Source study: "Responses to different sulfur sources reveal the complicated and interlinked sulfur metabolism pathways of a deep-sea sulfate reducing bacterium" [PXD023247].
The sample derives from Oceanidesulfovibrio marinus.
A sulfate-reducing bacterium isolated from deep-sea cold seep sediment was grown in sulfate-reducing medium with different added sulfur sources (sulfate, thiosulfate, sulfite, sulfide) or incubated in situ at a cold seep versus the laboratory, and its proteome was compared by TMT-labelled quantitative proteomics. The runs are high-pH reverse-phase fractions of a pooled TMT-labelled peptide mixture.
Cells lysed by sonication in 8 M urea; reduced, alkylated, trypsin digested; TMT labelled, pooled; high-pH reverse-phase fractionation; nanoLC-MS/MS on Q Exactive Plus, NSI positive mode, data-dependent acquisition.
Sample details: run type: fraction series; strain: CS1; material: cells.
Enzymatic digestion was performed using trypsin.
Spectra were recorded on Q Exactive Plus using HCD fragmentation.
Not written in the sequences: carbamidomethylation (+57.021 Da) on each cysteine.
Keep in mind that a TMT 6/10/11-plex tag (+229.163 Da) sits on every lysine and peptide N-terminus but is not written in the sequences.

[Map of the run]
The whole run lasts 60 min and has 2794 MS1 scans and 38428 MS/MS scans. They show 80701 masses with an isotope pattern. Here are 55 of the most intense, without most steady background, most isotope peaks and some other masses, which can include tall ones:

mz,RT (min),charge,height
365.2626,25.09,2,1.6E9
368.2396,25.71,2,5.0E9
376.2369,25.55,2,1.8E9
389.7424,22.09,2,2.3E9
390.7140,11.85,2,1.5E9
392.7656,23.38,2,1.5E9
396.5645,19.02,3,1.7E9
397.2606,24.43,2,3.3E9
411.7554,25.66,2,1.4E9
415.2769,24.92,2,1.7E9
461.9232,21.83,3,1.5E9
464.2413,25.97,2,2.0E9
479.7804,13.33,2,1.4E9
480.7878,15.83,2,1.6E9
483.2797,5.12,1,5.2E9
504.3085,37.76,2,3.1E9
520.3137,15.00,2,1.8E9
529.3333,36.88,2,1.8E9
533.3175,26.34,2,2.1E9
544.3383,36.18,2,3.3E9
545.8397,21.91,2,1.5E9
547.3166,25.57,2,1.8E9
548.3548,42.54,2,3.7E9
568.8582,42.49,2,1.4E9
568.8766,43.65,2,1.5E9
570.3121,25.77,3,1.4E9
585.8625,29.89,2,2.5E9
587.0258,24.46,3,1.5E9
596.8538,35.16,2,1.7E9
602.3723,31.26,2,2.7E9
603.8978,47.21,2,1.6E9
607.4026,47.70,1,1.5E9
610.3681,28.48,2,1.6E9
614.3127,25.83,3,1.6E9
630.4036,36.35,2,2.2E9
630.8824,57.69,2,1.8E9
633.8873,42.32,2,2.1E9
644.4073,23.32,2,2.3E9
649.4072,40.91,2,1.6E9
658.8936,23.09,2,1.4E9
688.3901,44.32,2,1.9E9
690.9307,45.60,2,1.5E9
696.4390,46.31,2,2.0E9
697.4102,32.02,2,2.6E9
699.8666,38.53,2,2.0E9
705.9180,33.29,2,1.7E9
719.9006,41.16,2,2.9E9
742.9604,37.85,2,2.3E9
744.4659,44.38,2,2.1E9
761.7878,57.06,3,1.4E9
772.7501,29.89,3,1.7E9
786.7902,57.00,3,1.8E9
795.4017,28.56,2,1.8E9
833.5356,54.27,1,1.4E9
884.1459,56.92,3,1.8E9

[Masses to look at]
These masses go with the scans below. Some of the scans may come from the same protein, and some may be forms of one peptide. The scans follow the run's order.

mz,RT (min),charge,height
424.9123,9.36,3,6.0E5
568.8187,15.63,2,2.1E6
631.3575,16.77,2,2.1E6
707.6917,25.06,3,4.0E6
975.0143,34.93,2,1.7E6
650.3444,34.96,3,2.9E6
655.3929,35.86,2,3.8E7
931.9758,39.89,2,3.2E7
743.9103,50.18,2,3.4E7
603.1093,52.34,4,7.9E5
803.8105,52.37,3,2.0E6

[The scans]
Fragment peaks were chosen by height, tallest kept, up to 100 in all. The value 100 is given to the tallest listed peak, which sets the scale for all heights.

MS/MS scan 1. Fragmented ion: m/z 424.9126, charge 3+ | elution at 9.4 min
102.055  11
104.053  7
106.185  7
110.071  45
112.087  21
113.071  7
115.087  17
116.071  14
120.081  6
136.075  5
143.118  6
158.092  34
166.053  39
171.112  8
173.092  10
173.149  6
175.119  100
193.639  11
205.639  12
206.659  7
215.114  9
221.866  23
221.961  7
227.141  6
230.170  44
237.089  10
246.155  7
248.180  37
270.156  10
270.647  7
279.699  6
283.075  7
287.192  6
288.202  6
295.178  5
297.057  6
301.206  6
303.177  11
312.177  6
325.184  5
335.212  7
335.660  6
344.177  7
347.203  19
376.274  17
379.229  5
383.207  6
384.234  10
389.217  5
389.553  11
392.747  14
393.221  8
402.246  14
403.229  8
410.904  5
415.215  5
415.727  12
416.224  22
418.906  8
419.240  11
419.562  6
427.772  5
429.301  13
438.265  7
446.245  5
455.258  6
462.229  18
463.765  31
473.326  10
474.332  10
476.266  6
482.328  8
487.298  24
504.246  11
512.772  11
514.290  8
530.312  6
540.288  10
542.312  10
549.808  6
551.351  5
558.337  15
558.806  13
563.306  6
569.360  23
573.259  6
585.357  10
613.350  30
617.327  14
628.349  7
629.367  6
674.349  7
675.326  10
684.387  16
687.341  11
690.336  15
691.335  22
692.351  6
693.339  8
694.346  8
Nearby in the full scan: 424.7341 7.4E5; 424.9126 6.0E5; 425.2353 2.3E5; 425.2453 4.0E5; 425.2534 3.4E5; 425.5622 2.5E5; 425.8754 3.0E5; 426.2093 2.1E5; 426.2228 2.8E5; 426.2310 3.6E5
Top candidate: RLSPQDTAR
Confidence: very high, 99%
Other contenders: none close
Source protein: Pyruvate, water dikinase (DQK91_09765, A0A6P1ZKS1)
Fragment assignments: 175.119: y1, 246.155: y2, 347.203: y3, 462.229: y4, 687.341: y6, 344.177: y6++, 193.639: b1++, 463.765: b6++, 514.290: b7++, 549.808: b8++, 158.092: y1-NH3, 573.259: y5-NH3, 335.660: y6-NH3++, 482.328: b2-NH3, 569.360: b3-NH3, 418.906: precursor-H2O+++, 419.240: precursor-NH3+++, 112.087: Imm-R-NH3, 230.170: intact tag

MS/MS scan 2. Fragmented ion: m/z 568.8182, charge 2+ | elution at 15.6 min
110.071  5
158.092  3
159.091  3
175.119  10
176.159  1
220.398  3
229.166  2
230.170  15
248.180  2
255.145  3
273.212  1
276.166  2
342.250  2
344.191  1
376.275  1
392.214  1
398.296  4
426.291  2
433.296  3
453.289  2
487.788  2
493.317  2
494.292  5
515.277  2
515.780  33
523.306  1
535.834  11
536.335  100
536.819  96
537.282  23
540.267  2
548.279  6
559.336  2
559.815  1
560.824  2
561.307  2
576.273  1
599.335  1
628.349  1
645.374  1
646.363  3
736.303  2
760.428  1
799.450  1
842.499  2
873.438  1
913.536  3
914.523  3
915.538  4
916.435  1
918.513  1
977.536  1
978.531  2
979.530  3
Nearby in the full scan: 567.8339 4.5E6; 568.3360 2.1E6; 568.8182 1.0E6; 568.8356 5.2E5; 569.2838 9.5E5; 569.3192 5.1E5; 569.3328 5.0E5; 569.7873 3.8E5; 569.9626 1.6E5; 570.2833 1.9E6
Top candidate: M(+15.99)QSALSVR
Confidence: low, 45%
Other contenders: none close
Source protein: PAS domain-containing protein (E8L03_13210, A0ABX6NJL0), if the peptide is right
Fragment assignments: 175.119: y1, 760.428: y7, 158.092: y1-NH3, 344.191: y3-NH3, 599.335: b4-CH4SO, 799.450: b6-CH4SO, 536.819: precursor-CH4SO++, 559.815: precursor-H2O++, 230.170: intact tag

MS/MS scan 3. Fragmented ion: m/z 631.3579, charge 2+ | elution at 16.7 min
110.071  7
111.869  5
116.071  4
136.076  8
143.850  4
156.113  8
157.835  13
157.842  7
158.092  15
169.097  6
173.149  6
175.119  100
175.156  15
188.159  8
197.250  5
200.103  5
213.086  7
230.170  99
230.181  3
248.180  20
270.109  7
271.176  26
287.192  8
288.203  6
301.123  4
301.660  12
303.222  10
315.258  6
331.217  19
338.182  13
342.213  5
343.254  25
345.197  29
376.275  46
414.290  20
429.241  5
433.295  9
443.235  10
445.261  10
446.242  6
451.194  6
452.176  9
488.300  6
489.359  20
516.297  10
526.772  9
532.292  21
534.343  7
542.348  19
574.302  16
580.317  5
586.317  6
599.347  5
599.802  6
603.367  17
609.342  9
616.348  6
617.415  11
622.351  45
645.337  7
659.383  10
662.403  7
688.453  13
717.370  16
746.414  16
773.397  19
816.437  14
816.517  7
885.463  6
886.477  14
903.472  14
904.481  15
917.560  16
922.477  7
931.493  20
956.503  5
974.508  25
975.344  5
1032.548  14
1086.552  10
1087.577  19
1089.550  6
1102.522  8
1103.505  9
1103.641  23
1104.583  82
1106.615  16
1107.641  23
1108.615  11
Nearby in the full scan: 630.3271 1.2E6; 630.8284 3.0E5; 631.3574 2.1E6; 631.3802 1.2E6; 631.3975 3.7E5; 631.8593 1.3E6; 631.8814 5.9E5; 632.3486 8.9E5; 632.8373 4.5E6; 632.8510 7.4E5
Top candidate: TNASGGVSALR
Confidence: very high, 99%
Other contenders: none close
Source protein: Uncharacterized protein (DQK91_08555, A0A6P1ZJ59)
Fragment assignments: 175.119: y1, 288.203: y2, 659.383: y7, 746.414: y8, 931.493: y10, 331.217: b1, 445.261: b2, 516.297: b3, 717.370: b6, 816.437: b7, 903.472: b8, 974.508: b9, 158.092: y1-NH3, 271.176: y2-NH3, 342.213: y3-NH3, 429.241: y4-NH3, 885.463: b8-H2O, 956.503: b9-H2O, 303.222: a1, 488.300: a3, 622.351: precursor-H2O++, 230.170: intact tag, 904.481: b8 13C

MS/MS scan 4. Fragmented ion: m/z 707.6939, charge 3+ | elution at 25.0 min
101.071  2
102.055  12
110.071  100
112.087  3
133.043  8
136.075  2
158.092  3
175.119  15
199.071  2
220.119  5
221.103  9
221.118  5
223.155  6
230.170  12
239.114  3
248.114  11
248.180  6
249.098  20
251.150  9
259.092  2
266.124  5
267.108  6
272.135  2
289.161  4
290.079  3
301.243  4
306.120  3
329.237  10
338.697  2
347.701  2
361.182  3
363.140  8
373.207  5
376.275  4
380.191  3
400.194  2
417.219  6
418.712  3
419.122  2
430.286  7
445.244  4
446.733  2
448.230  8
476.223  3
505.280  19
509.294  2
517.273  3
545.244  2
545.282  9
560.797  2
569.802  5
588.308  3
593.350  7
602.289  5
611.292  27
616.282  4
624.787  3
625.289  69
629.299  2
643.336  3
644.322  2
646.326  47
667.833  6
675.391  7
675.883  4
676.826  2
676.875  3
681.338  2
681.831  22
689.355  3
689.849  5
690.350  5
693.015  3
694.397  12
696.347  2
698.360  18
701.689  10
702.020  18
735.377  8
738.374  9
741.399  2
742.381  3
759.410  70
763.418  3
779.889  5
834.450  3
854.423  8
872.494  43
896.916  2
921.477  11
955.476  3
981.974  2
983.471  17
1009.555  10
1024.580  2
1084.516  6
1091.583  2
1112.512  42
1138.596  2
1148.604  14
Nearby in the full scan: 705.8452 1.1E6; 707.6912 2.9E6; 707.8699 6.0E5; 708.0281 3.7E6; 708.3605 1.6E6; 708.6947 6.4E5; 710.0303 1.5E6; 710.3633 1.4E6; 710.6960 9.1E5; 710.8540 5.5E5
Top candidate: VTYTCEEHLITQQNR
Confidence: very high, 99%
Other contenders: none close
Source protein: Aryl sulfotransferase (E8L03_13135, A0ABX6NJB9)
Fragment assignments: 175.119: y1, 289.161: y2, 417.219: y3, 545.282: y4, 646.326: y5, 759.410: y6, 872.494: y7, 1009.555: y8, 505.280: y8++, 1138.596: y9, 569.802: y9++, 896.916: y14++, 329.237: b1, 430.286: b2, 593.350: b3, 694.397: b4, 854.423: b5, 983.471: b6, 1112.512: b7, 625.289: b8++, 681.831: b9++, 738.374: b10++, 158.092: y1-NH3, 272.135: y2-NH3, 400.194: y3-NH3, 629.299: y5-NH3, 741.399: y6-H2O, 742.381: y6-NH3, 560.797: y9-H2O++, 616.282: b8-H2O++, 779.889: b11-H2O++, 301.243: a1, 955.476: a6, 1084.516: a7, 701.689: precursor-H2O+++, 702.020: precursor-NH3+++, 223.155: int HL-CO, 239.114: int EH-CO, 249.098: int EH-H2O, 251.150: int HL, 259.092: int EE, 267.108: int EH, 290.079: int CE, 380.191: int EHL, 419.122: int CEE, 101.071: Imm-Q, 102.055: Imm-E, 110.071: Imm-H, 112.087: Imm-R-NH3, 133.043: Imm-C(cam), 136.075: Imm-Y, 230.170: intact tag

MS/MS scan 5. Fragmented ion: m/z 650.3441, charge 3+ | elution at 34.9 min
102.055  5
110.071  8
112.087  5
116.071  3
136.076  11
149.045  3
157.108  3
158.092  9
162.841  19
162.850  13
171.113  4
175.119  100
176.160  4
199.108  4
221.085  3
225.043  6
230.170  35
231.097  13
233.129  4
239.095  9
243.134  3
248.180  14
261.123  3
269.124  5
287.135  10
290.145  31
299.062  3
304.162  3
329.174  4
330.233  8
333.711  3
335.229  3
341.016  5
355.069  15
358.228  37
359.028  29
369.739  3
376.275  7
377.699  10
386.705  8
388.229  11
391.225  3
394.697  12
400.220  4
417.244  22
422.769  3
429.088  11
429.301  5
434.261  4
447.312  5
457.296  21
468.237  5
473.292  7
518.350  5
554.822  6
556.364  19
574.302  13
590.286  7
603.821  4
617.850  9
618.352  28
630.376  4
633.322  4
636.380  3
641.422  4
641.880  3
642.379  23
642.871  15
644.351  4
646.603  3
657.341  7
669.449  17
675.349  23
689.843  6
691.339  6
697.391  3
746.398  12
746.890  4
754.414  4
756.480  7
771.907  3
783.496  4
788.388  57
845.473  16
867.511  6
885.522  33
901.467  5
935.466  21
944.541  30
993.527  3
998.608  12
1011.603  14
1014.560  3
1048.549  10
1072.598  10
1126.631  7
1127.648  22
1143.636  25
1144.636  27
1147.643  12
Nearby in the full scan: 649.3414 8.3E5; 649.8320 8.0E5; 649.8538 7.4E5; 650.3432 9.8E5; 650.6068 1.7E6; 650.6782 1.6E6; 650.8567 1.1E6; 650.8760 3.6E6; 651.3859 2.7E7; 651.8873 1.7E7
Top candidate: AASDTPYLIPTSDAAAR
Confidence: very high, 99%
Other contenders: none close
Source protein: Pyruvate, water dikinase (DQK91_09765, A0A6P1ZKS1)
Fragment assignments: 175.119: y1, 388.229: y4, 590.286: y6, 691.339: y7, 788.388: y8, 394.697: y8++, 901.467: y9, 1014.560: y10, 574.302: b4, 675.349: b5, 935.466: b7, 1048.549: b8, 157.108: y1-H2O, 158.092: y1-NH3, 287.135: y6-NH3++, 657.341: b5-H2O, 112.087: Imm-R-NH3, 136.076: Imm-Y, 230.170: intact tag

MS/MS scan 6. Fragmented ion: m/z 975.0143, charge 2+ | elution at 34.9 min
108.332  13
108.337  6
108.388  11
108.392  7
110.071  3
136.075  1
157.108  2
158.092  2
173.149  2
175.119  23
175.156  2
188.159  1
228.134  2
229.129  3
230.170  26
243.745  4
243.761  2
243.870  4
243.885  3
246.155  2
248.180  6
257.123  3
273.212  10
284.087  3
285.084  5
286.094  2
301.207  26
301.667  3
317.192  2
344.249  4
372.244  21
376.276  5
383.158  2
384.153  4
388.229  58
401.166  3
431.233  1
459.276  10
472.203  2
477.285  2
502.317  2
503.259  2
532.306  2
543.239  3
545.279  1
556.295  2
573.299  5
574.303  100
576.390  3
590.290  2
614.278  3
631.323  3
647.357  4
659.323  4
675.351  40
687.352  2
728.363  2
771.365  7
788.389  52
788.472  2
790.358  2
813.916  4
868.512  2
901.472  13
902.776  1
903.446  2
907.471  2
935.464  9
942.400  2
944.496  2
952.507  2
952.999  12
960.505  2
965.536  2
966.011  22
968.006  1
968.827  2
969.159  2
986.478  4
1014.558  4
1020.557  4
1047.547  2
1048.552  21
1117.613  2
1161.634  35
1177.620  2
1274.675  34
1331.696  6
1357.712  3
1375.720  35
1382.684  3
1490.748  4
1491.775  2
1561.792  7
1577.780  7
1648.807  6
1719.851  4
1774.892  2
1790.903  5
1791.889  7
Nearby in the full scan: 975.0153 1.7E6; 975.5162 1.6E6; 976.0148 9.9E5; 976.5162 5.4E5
The same neutral mass as scan 5, in a different charge state and at about the same time. The peaks in common include that scan's b7, b8, y1, y4, y6, y8, y9 and y10.
Top candidate: AASDTPYLIPTSDAAAR
Confidence: very high, 99%
Other contenders: none close
Source protein: Pyruvate, water dikinase (DQK91_09765, A0A6P1ZKS1)
Fragment assignments: 175.119: y1, 246.155: y2, 317.192: y3, 388.229: y4, 503.259: y5, 590.290: y6, 788.389: y8, 901.472: y9, 1014.558: y10, 1177.620: y11, 1274.675: y12, 1375.720: y13, 1490.748: y14, 1577.780: y15, 1648.807: y16, 301.207: b1, 372.244: b2, 459.276: b3, 574.303: b4, 675.351: b5, 935.464: b7, 1048.552: b8, 1161.634: b9, 1561.792: b13, 1774.892: b16, 157.108: y1-H2O, 158.092: y1-NH3, 229.129: y2-NH3, 771.365: y8-NH3, 1357.712: y13-H2O, 556.295: b4-H2O, 273.212: a1, 344.249: a2, 647.357: a5, 907.471: a7, 1020.557: a8, 966.011: precursor-H2O++, 401.166: int SDTP, 472.203: int PTSDA, 543.239: int PTSDAA, 136.075: Imm-Y, 230.170: intact tag

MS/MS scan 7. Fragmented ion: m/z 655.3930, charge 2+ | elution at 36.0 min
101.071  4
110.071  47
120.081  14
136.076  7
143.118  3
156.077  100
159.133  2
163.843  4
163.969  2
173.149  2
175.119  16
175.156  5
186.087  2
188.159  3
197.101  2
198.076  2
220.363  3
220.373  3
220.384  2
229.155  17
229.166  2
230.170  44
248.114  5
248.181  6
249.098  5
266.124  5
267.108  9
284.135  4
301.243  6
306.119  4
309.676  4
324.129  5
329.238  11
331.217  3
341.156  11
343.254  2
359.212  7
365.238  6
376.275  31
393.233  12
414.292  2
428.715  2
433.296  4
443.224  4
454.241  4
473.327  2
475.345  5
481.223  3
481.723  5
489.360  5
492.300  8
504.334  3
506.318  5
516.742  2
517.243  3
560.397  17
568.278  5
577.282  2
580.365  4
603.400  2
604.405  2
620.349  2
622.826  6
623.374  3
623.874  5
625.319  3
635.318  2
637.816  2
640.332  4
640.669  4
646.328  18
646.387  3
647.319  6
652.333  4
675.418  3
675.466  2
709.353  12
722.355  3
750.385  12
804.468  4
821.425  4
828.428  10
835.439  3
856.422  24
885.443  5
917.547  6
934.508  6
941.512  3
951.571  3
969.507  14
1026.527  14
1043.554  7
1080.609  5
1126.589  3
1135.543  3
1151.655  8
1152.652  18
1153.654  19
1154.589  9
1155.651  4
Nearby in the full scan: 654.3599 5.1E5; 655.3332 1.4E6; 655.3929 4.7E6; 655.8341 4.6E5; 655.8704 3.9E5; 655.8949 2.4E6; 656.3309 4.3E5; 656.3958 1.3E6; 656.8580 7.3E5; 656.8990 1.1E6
Top candidate: no peptide assigned

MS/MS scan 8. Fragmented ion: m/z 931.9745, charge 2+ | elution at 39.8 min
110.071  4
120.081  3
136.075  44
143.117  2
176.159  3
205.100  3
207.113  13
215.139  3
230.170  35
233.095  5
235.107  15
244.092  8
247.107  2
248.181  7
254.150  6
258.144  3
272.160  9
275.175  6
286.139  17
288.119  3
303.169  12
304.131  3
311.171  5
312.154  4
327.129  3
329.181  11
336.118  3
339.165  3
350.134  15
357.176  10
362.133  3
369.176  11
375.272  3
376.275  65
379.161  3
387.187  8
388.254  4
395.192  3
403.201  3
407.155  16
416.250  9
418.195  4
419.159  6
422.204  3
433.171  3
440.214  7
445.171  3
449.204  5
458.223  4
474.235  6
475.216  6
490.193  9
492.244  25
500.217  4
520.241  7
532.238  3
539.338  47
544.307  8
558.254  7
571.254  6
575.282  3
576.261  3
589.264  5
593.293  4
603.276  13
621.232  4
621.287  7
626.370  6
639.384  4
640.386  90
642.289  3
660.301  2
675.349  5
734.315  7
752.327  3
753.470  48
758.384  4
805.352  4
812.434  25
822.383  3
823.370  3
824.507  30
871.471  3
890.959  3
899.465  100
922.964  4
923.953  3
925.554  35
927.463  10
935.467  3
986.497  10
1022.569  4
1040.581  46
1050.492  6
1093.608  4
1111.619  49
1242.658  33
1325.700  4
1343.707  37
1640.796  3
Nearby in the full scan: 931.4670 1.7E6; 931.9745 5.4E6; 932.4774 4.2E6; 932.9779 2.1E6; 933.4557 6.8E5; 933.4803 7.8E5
Top candidate: no peptide assigned

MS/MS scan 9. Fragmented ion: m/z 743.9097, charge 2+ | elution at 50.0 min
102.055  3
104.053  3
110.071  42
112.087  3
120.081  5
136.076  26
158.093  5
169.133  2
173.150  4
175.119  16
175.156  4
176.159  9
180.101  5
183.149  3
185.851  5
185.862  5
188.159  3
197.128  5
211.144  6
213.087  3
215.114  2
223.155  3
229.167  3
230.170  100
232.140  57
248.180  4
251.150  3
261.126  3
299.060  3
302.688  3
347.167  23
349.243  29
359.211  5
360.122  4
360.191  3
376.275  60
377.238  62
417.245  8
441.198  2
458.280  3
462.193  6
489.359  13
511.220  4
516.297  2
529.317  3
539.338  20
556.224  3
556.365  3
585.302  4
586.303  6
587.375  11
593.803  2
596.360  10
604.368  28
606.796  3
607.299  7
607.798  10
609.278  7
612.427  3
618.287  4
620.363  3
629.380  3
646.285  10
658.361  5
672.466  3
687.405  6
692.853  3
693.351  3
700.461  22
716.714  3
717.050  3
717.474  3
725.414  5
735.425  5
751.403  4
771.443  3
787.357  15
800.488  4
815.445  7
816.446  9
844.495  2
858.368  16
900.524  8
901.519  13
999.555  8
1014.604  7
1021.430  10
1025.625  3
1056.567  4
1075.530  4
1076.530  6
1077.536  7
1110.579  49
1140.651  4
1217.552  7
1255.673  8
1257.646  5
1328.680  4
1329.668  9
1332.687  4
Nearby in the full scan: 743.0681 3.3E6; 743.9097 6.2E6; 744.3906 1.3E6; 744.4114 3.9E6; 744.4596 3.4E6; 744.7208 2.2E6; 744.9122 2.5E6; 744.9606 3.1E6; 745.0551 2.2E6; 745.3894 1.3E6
Top candidate: FPLLPVEDDGR
Confidence: very high, 99%
Other contenders: none close
Source protein: DUF1722 domain-containing protein (DQK91_11510, A0A6P1ZGQ4)
Fragment assignments: 175.119: y1, 232.140: y2, 347.167: y3, 462.193: y4, 787.357: y7, 1110.579: y10, 377.238: b1, 587.375: b3, 700.461: b4, 1025.625: b7, 1140.651: b8, 1255.673: b9, 158.093: y1-NH3, 215.114: y2-NH3, 349.243: a1, 672.466: a4, 441.198: int PVED, 556.224: int PVEDD, 102.055: Imm-E, 112.087: Imm-R-NH3, 120.081: Imm-F, 230.170: intact tag
Probably co-isolated: EVAEILDLK (2+), giving 376.275: y1, 458.280: b2, 489.359: y2, 529.317: b3, 658.361: b4, 717.474: y4, 771.443: b5, 999.555: b7

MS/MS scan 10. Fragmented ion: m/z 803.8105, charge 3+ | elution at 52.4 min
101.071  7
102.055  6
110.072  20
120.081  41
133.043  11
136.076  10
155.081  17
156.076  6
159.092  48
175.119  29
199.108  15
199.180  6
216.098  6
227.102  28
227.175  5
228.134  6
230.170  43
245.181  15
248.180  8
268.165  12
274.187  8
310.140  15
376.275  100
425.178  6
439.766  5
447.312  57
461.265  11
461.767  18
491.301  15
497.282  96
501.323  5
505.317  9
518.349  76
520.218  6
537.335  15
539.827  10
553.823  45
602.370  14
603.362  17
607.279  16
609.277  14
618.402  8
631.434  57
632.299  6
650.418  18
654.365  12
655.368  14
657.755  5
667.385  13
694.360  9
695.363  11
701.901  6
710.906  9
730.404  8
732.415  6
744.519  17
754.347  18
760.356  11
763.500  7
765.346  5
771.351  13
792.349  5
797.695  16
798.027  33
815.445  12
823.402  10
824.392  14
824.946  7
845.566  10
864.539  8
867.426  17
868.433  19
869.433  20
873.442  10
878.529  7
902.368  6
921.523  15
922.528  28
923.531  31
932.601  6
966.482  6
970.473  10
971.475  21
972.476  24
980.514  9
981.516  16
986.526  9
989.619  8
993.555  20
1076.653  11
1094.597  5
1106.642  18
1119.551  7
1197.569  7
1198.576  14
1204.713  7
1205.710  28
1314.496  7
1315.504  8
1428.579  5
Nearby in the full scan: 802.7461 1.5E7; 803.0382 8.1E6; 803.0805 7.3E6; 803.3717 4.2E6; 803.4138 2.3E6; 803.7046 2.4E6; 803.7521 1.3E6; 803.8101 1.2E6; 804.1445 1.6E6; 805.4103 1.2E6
Top candidate: HAVIIDDLVQSGSTLIAAK
Confidence: very high, 99%
Other contenders: none close
Source protein: Ribose-phosphate diphosphokinase (prs, A0ABX6NJJ6)
Fragment assignments: 376.275: y1, 447.312: y2, 518.349: y3, 631.434: y4, 744.519: y5, 845.566: y6, 932.601: y7, 989.619: y8, 1076.653: y9, 1204.713: y10, 537.335: b3, 650.418: b4, 763.500: b5, 878.529: b6, 439.766: b6++, 993.555: b7, 497.282: b7++, 1106.642: b8, 553.823: b8++, 1205.710: b9, 603.362: b9++, 667.385: b10++, 710.906: b11++, 501.323: y3-NH3, 815.445: y14-NH3++, 701.901: b11-H2O++, 730.404: b12-H2O++, 824.946: b14-NH3++, 199.180: int II-CO, 216.098: int QS, 227.175: int II, 228.134: int VQ, 101.071: Imm-Q, 110.072: Imm-H, 230.170: intact tag

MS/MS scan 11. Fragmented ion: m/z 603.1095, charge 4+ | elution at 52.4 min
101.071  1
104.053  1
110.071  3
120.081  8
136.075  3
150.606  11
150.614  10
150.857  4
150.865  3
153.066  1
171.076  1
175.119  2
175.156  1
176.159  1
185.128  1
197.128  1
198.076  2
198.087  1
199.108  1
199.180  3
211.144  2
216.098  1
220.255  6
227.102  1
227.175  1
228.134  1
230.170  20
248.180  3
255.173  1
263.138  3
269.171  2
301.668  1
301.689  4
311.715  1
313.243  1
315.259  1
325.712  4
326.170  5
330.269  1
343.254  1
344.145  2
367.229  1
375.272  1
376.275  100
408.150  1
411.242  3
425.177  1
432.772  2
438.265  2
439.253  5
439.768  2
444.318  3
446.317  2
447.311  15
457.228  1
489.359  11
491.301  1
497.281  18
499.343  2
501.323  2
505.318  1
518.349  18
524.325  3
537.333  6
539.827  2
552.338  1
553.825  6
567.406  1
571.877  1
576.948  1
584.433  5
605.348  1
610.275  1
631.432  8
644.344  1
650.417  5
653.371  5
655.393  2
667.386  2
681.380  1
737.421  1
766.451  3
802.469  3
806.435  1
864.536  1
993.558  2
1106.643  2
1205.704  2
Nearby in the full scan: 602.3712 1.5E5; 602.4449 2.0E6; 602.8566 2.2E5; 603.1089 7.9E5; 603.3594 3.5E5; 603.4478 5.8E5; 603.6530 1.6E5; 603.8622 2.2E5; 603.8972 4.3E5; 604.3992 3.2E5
Same neutral mass as scan 10, in a different charge state and at about the same time. Recurring here: scan 10's b8, b8++, b9, b10++, y1, y2, y3 and y4.
Top candidate: HAVIIDDLVQSGSTLIAAK
Confidence: very high, 99%
Other contenders: none close
Source protein: Ribose-phosphate diphosphokinase (prs, A0ABX6NJJ6)
Fragment assignments: 376.275: y1, 447.311: y2, 518.349: y3, 631.432: y4, 766.451: y13++, 367.229: b1, 438.265: b2, 537.333: b3, 269.171: b3++, 650.417: b4, 325.712: b4++, 439.768: b6++, 993.558: b7, 497.281: b7++, 1106.643: b8, 553.825: b8++, 1205.704: b9, 667.386: b10++, 501.323: y3-NH3, 185.128: int IA, 198.087: int QS-H2O, 199.180: int II-CO, 216.098: int QS, 227.175: int II, 228.134: int VQ, 344.145: int IDD, 457.228: int IIDD, 101.071: Imm-Q, 110.071: Imm-H, 230.170: intact tag

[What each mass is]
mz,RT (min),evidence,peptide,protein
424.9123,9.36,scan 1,RLSPQDTAR,"Pyruvate, water dikinase (A0A6P1ZKS1)"
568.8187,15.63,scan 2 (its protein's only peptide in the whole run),M(+15.99)QSALSVR (only a guess),"PAS domain-containing protein (A0ABX6NJL0), if the peptide is right (rests on one peptide)"
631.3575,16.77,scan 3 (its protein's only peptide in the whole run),TNASGGVSALR,Uncharacterized protein (A0A6P1ZJ59) (rests on one peptide)
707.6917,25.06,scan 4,VTYTCEEHLITQQNR,Aryl sulfotransferase (A0ABX6NJB9)
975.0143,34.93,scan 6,AASDTPYLIPTSDAAAR,"Pyruvate, water dikinase (A0A6P1ZKS1)"
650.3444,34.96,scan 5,AASDTPYLIPTSDAAAR,"Pyruvate, water dikinase (A0A6P1ZKS1)"
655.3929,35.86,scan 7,unknown,-
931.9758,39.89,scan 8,unknown,-
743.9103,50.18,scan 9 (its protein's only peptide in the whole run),FPLLPVEDDGR,DUF1722 domain-containing protein (A0A6P1ZGQ4) (rests on one peptide)
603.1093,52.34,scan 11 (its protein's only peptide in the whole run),HAVIIDDLVQSGSTLIAAK,prs (rests on one peptide)
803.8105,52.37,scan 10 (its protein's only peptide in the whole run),HAVIIDDLVQSGSTLIAAK,prs (rests on one peptide)

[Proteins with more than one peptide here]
- Scans 1, 5 and 6: 2 peptides of Pyruvate, water dikinase (DQK91_09765, A0A6P1ZKS1). These scans cover residues 21-37 and 593-601 of its 737 residues.